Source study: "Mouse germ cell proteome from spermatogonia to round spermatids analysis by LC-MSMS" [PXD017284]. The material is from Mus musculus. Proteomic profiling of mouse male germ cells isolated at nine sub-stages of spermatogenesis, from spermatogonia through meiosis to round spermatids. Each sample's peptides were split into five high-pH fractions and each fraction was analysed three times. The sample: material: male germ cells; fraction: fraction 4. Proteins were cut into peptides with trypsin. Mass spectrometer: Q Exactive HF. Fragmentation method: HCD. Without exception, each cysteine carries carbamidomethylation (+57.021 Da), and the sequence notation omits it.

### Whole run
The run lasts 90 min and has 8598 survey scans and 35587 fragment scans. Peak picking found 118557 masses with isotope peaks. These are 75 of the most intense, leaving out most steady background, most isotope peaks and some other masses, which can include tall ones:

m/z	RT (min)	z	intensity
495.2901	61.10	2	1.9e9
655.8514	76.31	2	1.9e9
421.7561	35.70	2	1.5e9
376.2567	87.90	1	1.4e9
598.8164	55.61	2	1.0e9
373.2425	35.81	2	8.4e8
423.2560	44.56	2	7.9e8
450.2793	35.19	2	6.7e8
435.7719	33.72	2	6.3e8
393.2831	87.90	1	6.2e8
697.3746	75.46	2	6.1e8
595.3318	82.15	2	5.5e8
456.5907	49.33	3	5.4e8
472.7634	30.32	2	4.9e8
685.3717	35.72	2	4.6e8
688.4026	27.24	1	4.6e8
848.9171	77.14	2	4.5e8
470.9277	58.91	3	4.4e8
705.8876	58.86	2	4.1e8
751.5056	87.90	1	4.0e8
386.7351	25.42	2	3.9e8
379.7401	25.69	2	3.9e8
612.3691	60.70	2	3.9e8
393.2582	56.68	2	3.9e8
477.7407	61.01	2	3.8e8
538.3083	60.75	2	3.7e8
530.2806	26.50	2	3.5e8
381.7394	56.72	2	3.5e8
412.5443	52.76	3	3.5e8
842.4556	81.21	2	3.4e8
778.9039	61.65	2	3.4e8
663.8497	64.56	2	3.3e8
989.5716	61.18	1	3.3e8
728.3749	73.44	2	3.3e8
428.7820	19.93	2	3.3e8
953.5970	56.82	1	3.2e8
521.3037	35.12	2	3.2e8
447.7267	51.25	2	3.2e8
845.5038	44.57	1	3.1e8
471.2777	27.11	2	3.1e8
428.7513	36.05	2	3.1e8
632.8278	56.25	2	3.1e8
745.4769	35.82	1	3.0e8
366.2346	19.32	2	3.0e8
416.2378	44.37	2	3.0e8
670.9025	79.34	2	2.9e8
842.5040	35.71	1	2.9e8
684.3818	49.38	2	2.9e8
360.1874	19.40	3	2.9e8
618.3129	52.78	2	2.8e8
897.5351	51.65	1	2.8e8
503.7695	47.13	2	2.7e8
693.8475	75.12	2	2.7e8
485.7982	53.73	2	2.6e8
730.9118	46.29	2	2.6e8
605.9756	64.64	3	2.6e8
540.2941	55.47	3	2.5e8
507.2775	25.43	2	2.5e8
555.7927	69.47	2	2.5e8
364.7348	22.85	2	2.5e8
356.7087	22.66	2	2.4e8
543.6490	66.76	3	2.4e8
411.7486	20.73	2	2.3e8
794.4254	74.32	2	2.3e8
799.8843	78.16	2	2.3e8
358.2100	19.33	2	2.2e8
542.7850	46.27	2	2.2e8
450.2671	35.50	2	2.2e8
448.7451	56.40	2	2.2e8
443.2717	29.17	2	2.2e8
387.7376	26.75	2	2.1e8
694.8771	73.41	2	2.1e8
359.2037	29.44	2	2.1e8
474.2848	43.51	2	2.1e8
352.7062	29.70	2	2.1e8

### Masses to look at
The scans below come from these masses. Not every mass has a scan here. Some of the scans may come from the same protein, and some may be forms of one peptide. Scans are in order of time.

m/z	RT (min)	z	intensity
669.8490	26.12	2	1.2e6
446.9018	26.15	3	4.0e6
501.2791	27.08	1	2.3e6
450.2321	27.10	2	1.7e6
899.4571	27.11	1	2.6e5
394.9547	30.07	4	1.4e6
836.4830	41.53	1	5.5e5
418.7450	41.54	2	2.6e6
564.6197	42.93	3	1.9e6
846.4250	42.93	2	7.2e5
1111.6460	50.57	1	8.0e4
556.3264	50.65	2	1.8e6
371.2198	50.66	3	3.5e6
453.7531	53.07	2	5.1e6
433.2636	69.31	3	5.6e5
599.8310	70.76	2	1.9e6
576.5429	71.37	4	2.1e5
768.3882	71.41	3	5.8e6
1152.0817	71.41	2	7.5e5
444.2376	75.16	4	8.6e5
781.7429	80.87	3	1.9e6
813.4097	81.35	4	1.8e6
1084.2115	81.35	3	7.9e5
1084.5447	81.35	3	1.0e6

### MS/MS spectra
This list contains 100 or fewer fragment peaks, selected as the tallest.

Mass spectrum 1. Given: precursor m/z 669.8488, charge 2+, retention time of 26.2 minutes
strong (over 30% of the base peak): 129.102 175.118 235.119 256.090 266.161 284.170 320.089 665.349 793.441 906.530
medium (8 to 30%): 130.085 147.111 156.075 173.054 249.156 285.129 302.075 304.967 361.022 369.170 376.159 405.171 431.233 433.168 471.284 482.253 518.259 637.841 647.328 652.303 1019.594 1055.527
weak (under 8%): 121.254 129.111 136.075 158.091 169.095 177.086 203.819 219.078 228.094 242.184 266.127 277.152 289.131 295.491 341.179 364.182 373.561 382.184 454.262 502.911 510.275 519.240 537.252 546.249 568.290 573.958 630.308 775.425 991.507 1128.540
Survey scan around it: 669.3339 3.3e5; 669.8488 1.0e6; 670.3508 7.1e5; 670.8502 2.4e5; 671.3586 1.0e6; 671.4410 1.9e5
Proposed sequence: N(deam)GM(ox)ILKPHFHK
Confidence in the match: 0.98
Assigned peaks: 320.089 b3; 665.349 y5; 284.170 y2; 129.102 y1-H2O; 793.441 y6; 906.530 y7; 256.090 b3-CH4SO; 266.161 y2-H2O; 235.119 int. PH; 433.168 b4; 431.233 y3; 173.054 b2; 147.111 y1; 302.075 b3-H2O; 518.259 a5; 1019.594 y8; 130.085 y1-NH3; 1055.527 b9; 482.253 b5-CH4SO; 546.249 b5; 382.184 int. PHF; 242.184 int. LK; 568.290 y4; 510.275 int. KPHF; 519.240 int. PHFH

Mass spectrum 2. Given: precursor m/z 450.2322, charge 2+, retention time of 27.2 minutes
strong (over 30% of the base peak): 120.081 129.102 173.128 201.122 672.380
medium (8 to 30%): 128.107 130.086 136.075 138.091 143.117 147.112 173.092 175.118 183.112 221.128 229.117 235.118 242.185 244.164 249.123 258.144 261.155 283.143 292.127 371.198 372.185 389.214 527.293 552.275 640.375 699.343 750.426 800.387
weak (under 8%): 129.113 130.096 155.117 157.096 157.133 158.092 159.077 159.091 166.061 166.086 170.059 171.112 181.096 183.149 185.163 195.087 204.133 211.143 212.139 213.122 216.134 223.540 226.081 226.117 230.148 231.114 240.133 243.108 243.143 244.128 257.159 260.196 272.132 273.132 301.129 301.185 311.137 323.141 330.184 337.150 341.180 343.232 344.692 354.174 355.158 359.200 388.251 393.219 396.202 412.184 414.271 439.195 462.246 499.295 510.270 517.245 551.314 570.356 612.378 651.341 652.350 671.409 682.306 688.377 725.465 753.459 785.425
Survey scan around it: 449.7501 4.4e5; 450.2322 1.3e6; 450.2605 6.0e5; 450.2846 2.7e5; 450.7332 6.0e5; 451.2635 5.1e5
Proposed sequence: VTFYQNK
Confidence in the match: 0.99
Assigned peaks: 129.102 y1-H2O; 120.081 imm(F); 173.128 a2; 201.122 b2; 261.155 y2; 136.075 imm(Y); 552.275 y4; 699.343 y5; 147.112 y1; 372.185 y3-NH3; 130.086 y1-NH3; 800.387 y6; 389.214 y3; 183.112 b2-H2O; 244.128 y2-NH3; 439.195 int. FYQ; 412.184 int. TFY; 243.143 y2-H2O
Likely also present: LPHYLQK [z=2] - 211.143 b2; 388.251 y3; 551.314 y4; 688.377 y5; 785.425 y6

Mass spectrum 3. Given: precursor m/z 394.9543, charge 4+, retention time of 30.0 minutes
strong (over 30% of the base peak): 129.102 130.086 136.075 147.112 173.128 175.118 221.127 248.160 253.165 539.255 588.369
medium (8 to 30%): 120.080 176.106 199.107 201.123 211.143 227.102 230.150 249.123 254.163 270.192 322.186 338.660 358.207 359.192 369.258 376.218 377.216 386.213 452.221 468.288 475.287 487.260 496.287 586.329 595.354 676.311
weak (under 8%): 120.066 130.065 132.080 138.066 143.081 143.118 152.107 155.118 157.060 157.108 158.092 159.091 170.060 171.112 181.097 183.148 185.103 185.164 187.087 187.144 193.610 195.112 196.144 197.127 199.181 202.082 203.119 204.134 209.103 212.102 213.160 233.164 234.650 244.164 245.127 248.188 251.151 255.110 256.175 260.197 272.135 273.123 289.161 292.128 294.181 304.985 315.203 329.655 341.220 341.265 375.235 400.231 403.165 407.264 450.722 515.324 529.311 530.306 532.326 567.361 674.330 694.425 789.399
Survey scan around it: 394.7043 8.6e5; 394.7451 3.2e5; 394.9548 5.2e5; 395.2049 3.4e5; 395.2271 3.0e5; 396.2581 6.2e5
Proposed sequence: LRPEYQLHSYNR picked at isotope +1
Confidence in the match: 0.99
Assigned peaks: 253.165 b2-NH3; 136.075 imm(Y); 539.255 y4; 175.118 y1; 676.311 y5; 496.287 b4; 270.192 b2; 338.660 y5++; 452.221 y3; 468.288 a4; 272.135 y2-NH3; 329.655 y5-H2O++; 789.399 y6; 450.722 y7-NH3++; 158.092 y1-NH3; 289.161 y2; 157.108 y1-H2O

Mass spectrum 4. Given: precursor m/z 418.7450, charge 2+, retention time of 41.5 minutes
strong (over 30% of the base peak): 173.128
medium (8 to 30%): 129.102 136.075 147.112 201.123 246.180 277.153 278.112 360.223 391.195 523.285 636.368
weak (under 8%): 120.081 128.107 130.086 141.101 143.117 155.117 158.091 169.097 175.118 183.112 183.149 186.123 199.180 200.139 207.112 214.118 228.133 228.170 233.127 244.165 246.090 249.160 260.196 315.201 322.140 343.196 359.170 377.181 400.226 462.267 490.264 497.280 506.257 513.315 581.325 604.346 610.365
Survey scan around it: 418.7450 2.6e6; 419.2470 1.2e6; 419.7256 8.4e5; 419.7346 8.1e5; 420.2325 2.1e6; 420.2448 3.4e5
Proposed sequence: SLLYNVK
Confidence in the match: 0.99
Assigned peaks: 173.128 a2; 636.368 y5; 391.195 int. LYN; 136.075 imm(Y); 523.285 y4; 201.123 b2; 278.112 int. YN; 147.112 y1; 360.223 y3; 129.102 y1-H2O; 246.180 y2; 277.153 int. LY; 186.123 int. NV-CO; 249.160 int. LY-CO; 343.196 y3-NH3; 130.086 y1-NH3; 214.118 int. NV; 377.181 int. YNV; 490.264 int. LYNV; 183.112 b2-H2O; 506.257 y4-NH3; 228.170 y2-H2O

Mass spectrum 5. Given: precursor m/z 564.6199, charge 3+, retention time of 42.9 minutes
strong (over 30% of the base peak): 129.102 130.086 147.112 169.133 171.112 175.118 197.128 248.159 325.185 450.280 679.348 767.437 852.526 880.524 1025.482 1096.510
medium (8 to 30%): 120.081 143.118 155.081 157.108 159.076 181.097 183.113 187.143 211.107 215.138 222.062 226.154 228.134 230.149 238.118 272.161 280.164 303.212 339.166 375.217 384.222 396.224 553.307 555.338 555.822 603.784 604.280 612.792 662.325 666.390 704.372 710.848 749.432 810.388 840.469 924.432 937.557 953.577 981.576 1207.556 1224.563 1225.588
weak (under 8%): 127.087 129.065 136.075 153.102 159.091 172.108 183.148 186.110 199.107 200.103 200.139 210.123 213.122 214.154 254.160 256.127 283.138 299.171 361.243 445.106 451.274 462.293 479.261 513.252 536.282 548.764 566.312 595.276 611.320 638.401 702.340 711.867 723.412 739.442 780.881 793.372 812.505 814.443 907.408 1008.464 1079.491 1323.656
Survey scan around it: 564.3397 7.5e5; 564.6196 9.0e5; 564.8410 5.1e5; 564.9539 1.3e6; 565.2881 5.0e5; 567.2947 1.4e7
Proposed sequence: IGTPVQATNMNDFKR
Confidence in the match: 0.99
Assigned peaks: 175.118 y1; 171.112 b2; 679.348 y5; 1096.510 y9; 1025.482 y8; 325.185 int. PVQ; 450.280 y3; 1224.563 y10; 924.432 y7; 604.280 y10-NH3++; 662.325 y11++; 810.388 y6; 603.784 y10-H2O++; 710.848 y12++; 120.081 imm(F); 272.161 b3; 143.118 a2; 238.118 int. GTP-H2O; 612.792 y10++; 1207.556 y10-NH3; 157.108 y1-H2O; 396.224 int. PVQA; 303.212 y2; 153.102 b2-H2O; 1079.491 y9-NH3; 548.764 y9++; 702.340 y12-NH3++; 793.372 y6-NH3; 1323.656 y11; 907.408 y7-NH3; 299.171 int. VQA; 1008.464 y8-NH3; 256.127 int. GTP; 780.881 y14-H2O++

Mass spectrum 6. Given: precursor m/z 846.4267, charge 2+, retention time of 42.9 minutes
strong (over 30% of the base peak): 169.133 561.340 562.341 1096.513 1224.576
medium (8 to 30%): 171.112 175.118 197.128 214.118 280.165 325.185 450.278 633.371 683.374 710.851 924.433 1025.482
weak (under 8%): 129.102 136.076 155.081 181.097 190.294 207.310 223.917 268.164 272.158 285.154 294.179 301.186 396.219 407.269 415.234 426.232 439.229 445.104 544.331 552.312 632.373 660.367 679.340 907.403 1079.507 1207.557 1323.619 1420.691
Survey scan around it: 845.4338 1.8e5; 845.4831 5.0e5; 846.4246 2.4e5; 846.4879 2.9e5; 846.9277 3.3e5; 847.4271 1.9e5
Same neutral mass as scan 5, in a different charge state and at about the same time. The peaks in common include that scan's y1, y3, y5, y7, y8, y9, y10 and y12++.
Proposed sequence: IGTPVQATNMNDFKR
Confidence in the match: 0.99
Assigned peaks: 1224.576 y10; 1096.513 y9; 325.185 int. PVQ; 1025.482 y8; 450.278 y3; 175.118 y1; 924.433 y7; 710.851 y12++; 171.112 b2; 1207.557 y10-NH3; 1420.691 y12; 1323.619 y11; 396.219 int. PVQA; 907.403 y7-NH3; 679.340 y5; 426.232 int. TPVQ; 272.158 b3

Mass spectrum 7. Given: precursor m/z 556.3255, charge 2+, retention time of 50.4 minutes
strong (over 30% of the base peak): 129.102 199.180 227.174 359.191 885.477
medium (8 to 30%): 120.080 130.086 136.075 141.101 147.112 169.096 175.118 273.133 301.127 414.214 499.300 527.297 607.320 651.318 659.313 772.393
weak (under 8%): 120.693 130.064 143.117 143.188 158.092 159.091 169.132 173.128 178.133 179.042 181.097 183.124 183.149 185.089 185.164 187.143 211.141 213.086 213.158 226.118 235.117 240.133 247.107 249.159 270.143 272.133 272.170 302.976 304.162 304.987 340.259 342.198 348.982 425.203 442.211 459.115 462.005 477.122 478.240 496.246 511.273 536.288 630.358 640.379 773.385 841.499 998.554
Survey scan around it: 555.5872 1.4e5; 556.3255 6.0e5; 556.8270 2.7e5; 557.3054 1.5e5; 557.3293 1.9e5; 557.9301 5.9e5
Proposed sequence: LILLYHPDK
Confidence in the match: 0.99
Assigned peaks: 199.180 a2; 227.174 b2; 885.477 y7; 129.102 y1-H2O; 359.191 y3; 136.075 imm(Y); 147.112 y1; 527.297 int. LLYH; 772.393 y6; 414.214 int. LYH; 130.086 y1-NH3; 659.313 y5; 273.133 int. YH-CO; 301.127 int. YH; 496.246 y4; 340.259 b3; 478.240 y4-H2O; 213.086 int. PD; 235.117 int. HP; 998.554 y8; 185.089 int. PD-CO

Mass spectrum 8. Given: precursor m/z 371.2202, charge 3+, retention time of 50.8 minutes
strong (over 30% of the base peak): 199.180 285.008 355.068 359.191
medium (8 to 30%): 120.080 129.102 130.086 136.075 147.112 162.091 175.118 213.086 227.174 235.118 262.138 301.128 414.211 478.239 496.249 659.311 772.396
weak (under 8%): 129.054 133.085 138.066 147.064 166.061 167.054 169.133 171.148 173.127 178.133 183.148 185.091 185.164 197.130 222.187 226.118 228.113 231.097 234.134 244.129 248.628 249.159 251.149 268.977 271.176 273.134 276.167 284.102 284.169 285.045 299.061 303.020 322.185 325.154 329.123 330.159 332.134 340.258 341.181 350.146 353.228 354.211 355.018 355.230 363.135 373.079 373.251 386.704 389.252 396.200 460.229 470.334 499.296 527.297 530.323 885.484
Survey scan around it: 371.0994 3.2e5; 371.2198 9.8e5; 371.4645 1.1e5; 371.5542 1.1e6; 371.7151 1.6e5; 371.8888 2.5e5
Same neutral mass as scan 7, at another charge and at about the same time. Recurring here: scan 7's b2, b3, y1, y3, y4, y5, y6 and y7.
Proposed sequence: LILLYHPDK
Confidence in the match: 0.99
Assigned peaks: 199.180 a2; 359.191 y3; 414.211 int. LYH; 227.174 b2; 301.128 int. YH; 129.102 y1-H2O; 147.112 y1; 136.075 imm(Y); 772.396 y6; 262.138 y2; 659.311 y5; 130.086 y1-NH3; 478.239 y4-H2O; 235.118 int. HP; 496.249 y4; 213.086 int. PD; 273.134 int. YH-CO; 341.181 y3-H2O; 885.484 y7; 185.091 int. PD-CO; 350.146 int. HPD; 527.297 int. LLYH; 386.704 y6++; 244.129 y2-H2O; 330.159 y5++; 248.628 y4++; 340.258 b3

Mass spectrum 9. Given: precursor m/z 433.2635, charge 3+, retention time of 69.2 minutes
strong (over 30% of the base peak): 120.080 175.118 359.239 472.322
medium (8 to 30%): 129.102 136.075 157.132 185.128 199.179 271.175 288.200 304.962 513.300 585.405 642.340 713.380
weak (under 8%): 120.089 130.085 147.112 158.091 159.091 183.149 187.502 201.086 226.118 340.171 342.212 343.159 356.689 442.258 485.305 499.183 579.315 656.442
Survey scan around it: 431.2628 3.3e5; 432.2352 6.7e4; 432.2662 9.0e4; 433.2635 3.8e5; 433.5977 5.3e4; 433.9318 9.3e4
Proposed sequence: KLEAAEALLALR
Confidence in the match: 0.99
Assigned peaks: 472.322 y4; 359.239 y3; 175.118 y1; 713.380 b7; 157.132 int. AL-CO; 288.200 y2; 585.405 y5; 642.340 b6; 185.128 int. AL; 513.300 b5; 271.175 y2-NH3; 656.442 y6; 158.091 y1-NH3; 343.159 int. AAEA; 342.212 y3-NH3; 201.086 int. EA; 485.305 a5

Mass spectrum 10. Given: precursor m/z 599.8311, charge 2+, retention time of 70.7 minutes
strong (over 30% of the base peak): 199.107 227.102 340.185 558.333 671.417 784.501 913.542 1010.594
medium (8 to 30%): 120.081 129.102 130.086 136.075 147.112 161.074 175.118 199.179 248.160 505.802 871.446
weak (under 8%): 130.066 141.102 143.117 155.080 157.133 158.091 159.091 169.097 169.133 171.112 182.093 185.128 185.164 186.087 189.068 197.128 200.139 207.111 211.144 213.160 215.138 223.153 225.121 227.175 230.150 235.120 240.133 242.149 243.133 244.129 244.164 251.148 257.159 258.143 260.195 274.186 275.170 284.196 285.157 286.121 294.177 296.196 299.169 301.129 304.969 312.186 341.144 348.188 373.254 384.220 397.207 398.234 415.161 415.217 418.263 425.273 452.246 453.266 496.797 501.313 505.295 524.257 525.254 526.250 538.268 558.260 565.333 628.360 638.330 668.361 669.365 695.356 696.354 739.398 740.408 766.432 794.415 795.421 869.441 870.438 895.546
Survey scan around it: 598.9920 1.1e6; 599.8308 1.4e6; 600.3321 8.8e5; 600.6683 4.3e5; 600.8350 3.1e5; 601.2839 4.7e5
Proposed sequence: GMPEILGQVVR
Confidence in the match: 0.99
Assigned peaks: 558.333 y5; 671.417 y6; 784.501 y7; 340.185 int. PEI; 913.542 y8; 1010.594 y9; 175.118 y1; 505.802 y9++; 161.074 a2; 257.159 y2-NH3; 453.266 int. PEIL; 501.313 y4; 274.186 y2; 299.169 int. LGQ; 496.797 y9-H2O++; 158.091 y1-NH3; 373.254 y3; 284.196 int. ILG; 415.161 b4; 286.121 b3; 384.220 int. GQVV; 189.068 b2; 285.157 int. GQV

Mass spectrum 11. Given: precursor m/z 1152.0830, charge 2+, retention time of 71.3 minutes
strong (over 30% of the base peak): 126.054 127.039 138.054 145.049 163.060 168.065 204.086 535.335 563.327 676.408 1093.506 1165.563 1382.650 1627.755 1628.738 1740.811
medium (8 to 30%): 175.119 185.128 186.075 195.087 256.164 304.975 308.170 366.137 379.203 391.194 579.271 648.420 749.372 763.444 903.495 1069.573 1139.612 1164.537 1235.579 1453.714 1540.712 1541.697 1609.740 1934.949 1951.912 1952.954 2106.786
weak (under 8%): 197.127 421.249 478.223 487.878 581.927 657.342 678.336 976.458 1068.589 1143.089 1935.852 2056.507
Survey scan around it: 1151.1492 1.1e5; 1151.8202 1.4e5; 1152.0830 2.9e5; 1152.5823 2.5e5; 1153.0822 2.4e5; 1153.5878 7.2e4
Proposed sequence: ALALGHLSSAFAASQEAVTSSER
Confidence in the match: 0.99
Assigned peaks: 1627.755 y16; 563.327 b6; 676.408 b7; 1382.650 y13; 535.335 a6; 1740.811 y17; 1093.506 y10; 256.164 b3; 175.119 y1; 1540.712 y15; 1235.579 y12; 1453.714 y14; 185.128 b2; 1164.537 y11; 1139.612 b12; 648.420 a7; 308.170 int. LGH; 749.372 y7; 195.087 int. GH; 1934.949 y19; 1609.740 y16-H2O; 763.444 b8; 903.495 b10-H2O; 579.271 y5; 391.194 y3; 1143.089 parent-H2O++; 1068.589 b11; 678.336 y6; 478.223 y4

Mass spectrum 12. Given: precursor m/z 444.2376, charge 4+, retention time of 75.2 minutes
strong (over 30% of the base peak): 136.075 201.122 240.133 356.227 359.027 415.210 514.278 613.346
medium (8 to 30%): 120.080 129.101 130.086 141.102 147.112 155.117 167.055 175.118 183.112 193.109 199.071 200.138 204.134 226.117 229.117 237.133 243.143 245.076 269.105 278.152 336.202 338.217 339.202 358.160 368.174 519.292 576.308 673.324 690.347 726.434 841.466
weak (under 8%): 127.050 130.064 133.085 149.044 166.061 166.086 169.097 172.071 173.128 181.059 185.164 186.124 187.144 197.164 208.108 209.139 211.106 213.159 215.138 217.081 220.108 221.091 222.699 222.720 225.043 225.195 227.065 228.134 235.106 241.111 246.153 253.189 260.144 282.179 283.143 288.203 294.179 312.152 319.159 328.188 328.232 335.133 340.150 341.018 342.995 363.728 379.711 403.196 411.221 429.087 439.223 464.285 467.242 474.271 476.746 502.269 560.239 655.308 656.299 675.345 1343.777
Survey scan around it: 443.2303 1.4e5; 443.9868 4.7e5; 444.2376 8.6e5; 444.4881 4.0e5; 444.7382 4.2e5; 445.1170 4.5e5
Proposed sequence: KNIYGNIEDLVVHMK picked at isotope +1
Confidence in the match: 0.99
Assigned peaks: 136.075 imm(Y); 201.122 int. DL-CO; 514.278 y4; 415.210 y3; 613.346 y5; 356.227 b3; 129.101 y1-H2O; 278.152 y2; 237.133 int. VH; 269.105 int. HM; 229.117 int. DL; 336.202 int. VVH; 673.324 b6-NH3; 147.112 y1; 576.308 b5; 200.138 int. NI-CO; 226.117 b2-NH3; 690.347 b6; 368.174 int. VHM; 841.466 y7; 339.202 b3-NH3; 130.086 y1-NH3; 519.292 b4; 726.434 y6; 243.143 b2; 338.217 b3-H2O; 245.076 int. ED; 358.160 int. IED; 172.071 int. GN; 476.746 y8-H2O++; 228.134 int. NI; 185.164 int. LV-CO; 328.232 a3; 227.065 int. ED-H2O; 208.108 y3++; 340.150 int. IED-H2O; 209.139 int. VH-CO; 502.269 b4-NH3; 241.111 int. HM-CO; 217.081 int. ED-CO; 221.091 int. YG; 213.159 int. LV; 467.242 int. VVHM; 335.133 int. YGN; 260.144 b4++

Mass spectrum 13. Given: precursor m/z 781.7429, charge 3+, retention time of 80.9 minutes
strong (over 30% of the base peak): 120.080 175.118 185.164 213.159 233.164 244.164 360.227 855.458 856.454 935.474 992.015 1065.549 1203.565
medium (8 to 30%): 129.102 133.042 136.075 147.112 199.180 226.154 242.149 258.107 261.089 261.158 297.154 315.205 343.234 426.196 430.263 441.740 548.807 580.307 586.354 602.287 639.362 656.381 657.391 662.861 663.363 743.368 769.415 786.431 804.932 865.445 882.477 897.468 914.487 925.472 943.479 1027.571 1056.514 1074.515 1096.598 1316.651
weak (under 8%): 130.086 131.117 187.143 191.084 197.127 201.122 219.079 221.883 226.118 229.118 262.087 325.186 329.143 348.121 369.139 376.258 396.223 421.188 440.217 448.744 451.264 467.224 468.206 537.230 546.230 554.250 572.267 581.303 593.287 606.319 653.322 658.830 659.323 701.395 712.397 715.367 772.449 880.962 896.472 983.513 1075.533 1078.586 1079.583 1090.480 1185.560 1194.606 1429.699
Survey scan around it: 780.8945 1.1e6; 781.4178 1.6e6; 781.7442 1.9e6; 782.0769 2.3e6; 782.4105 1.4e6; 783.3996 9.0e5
Proposed sequence: LSLHEYLSMELLQEAGVSVPK
Confidence in the match: 0.99
Assigned peaks: 244.164 y2; 1203.565 b10; 856.454 b7; 914.487 y9; 657.391 y7; 786.431 y8; 943.479 b8; 586.354 y6; 743.368 b6; 925.472 b8-H2O; 1316.651 b11; 580.307 b5; 897.468 y9-NH3; 129.102 y1-H2O; 147.112 y1; 1056.514 b9-H2O; 769.415 y8-NH3; 430.263 y4; 602.287 b10++; 258.107 int. QE; 226.154 y2-H2O; 1027.571 y10; 343.234 y3; 242.149 int. LQ; 261.089 int. ME; 1074.515 b9; 136.075 imm(Y); 201.122 b2; 130.086 y1-NH3; 451.264 b4; 896.472 y9-H2O; 348.121 int. SME; 448.744 y9-H2O++; 219.079 int. SM; 715.367 b12++; 329.143 int. QEA; 658.830 b11++; 197.127 int. VP; 593.287 b10-H2O++; 1185.560 b10-H2O; 467.224 int. SLHE; 191.084 int. SM-CO

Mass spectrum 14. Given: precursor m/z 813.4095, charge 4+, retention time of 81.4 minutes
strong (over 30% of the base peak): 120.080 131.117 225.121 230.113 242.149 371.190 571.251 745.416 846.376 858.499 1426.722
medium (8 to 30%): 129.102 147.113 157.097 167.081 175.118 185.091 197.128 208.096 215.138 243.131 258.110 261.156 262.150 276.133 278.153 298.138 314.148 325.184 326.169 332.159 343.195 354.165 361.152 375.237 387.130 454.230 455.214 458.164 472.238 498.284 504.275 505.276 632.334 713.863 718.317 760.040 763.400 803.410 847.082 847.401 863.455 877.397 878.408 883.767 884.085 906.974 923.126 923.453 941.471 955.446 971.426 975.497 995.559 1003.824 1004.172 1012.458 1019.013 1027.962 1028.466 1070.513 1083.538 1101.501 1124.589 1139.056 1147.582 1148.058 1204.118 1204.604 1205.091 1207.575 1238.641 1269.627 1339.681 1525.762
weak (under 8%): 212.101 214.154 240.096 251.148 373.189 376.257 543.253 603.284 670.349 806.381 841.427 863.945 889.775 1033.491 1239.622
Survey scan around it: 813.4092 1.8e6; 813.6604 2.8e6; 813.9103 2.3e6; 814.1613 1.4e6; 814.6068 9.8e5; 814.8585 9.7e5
Proposed sequence: IQELTQMLQESHSSLVSTNEHLLQELSR
Confidence in the match: 0.99
Assigned peaks: 242.149 b2; 371.190 b3; 745.416 y6; 230.113 int. TQ; 858.499 y7; 225.121 b2-NH3; 1426.722 y12; 995.559 y8; 632.334 y5; 923.453 y24+++ M+1; 215.138 int. LT; 1139.056 y20-NH3++; 498.284 y8++; 906.974 y16++; 1269.627 y22++; 175.118 y1; 1204.118 y21++; 1019.013 y18++; 1083.538 y19++; 361.152 int. TQM; 375.237 y3; 923.126 y24+++; 975.497 y17++; 1003.824 y26+++; 262.150 y2; 504.275 y4; 763.400 y13++; 343.195 a3; 713.863 y12++; 243.131 int. EL; 354.165 b3-NH3; 1238.641 y10; 1339.681 y11; 197.128 int. LT-H2O; 863.455 y15++; 1124.589 y9; 472.238 int. QELT; 373.189 int. QML; 670.349 y11++; 212.101 int. TQ-H2O; 214.154 a2; 251.148 int. HL

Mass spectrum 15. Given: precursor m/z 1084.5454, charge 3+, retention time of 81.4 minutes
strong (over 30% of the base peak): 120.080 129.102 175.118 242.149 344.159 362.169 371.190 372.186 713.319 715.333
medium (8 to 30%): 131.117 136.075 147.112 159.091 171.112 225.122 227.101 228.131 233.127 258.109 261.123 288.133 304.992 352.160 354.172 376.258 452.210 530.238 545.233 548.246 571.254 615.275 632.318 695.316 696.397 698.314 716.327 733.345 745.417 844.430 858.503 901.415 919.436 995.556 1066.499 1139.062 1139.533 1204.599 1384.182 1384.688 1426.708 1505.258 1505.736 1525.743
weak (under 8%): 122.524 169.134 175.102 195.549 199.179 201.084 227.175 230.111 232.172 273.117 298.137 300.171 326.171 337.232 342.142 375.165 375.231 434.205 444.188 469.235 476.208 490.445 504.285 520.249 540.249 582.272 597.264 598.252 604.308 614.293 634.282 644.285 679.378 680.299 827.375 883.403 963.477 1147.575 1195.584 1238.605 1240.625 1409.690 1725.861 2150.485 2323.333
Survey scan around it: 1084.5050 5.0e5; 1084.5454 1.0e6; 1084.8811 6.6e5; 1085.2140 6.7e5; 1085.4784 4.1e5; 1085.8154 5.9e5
Proposed sequence: IQELTQMLQESHSSLVSTNEHLLQELSR picked at isotope +1
Confidence in the match: 0.98
Assigned peaks: 242.149 b2; 371.190 b3; 175.118 y1; 1384.688 y24++ M+1; 1426.708 y12; 745.417 y6; 225.122 b2-NH3; 1384.182 y24++; 1505.258 y26++; 354.172 b3-NH3; 995.556 y8; 1139.062 y20-NH3++; 858.503 y7; 1525.743 b13; 844.430 b7; 1195.584 y21-NH3++; 1409.690 y12-NH3; 1725.861 b15; 1147.575 y20++; 375.231 y3; 504.285 y4

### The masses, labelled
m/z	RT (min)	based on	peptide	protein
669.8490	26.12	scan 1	N(deam)GM(ox)ILKPHFHK	Rpl13
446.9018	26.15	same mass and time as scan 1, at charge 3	N(deam)GM(ox)ILKPHFHK	Rpl13
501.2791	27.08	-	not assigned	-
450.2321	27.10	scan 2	VTFYQNK	Fastkd5
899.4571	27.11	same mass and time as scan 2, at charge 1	VTFYQNK	Fastkd5
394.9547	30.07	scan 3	LRPEYQLHSYNR picked at isotope +1	Fastkd5
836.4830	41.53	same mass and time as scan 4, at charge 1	SLLYNVK	Cep72
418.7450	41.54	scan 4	SLLYNVK	Cep72
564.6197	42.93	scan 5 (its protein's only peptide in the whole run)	IGTPVQATNMNDFKR	Txnl1 (rests on one peptide)
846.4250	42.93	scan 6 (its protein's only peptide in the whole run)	IGTPVQATNMNDFKR	Txnl1 (rests on one peptide)
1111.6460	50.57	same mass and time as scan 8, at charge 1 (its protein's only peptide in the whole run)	LILLYHPDK	Dnajc24 (rests on one peptide)
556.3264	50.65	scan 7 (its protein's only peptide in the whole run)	LILLYHPDK	Dnajc24 (rests on one peptide)
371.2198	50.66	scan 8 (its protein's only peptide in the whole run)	LILLYHPDK	Dnajc24 (rests on one peptide)
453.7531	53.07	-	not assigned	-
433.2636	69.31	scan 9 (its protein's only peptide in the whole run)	KLEAAEALLALR	Dmrtc1b (rests on one peptide)
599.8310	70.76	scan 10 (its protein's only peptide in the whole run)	GMPEILGQVVR	Tti2 (rests on one peptide)
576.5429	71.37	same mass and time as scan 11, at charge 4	ALALGHLSSAFAASQEAVTSSER	Pigs
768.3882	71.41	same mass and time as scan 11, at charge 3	ALALGHLSSAFAASQEAVTSSER	Pigs
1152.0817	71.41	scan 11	ALALGHLSSAFAASQEAVTSSER	Pigs
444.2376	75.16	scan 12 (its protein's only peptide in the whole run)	KNIYGNIEDLVVHMK picked at isotope +1	Agps (rests on one peptide)
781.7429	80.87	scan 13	LSLHEYLSMELLQEAGVSVPK	Sucla2
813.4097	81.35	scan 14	IQELTQMLQESHSSLVSTNEHLLQELSR	Cep72
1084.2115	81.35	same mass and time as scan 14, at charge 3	IQELTQMLQESHSSLVSTNEHLLQELSR	Cep72
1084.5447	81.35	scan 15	IQELTQMLQESHSSLVSTNEHLLQELSR picked at isotope +1	Cep72

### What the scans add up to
- Scans 2 and 3: 2 peptides of FAST kinase domain-containing protein 5, mitochondrial (Fastkd5, Q7TMV3). These scans cover residues 120-131 and 150-156 of its 762 residues.
- Scans 4, 14 and 15: 2 peptides of Centrosomal protein of 72 kDa (Cep72, Q9D3R3). These scans cover residues 531-537 and 580-607 of its 646 residues.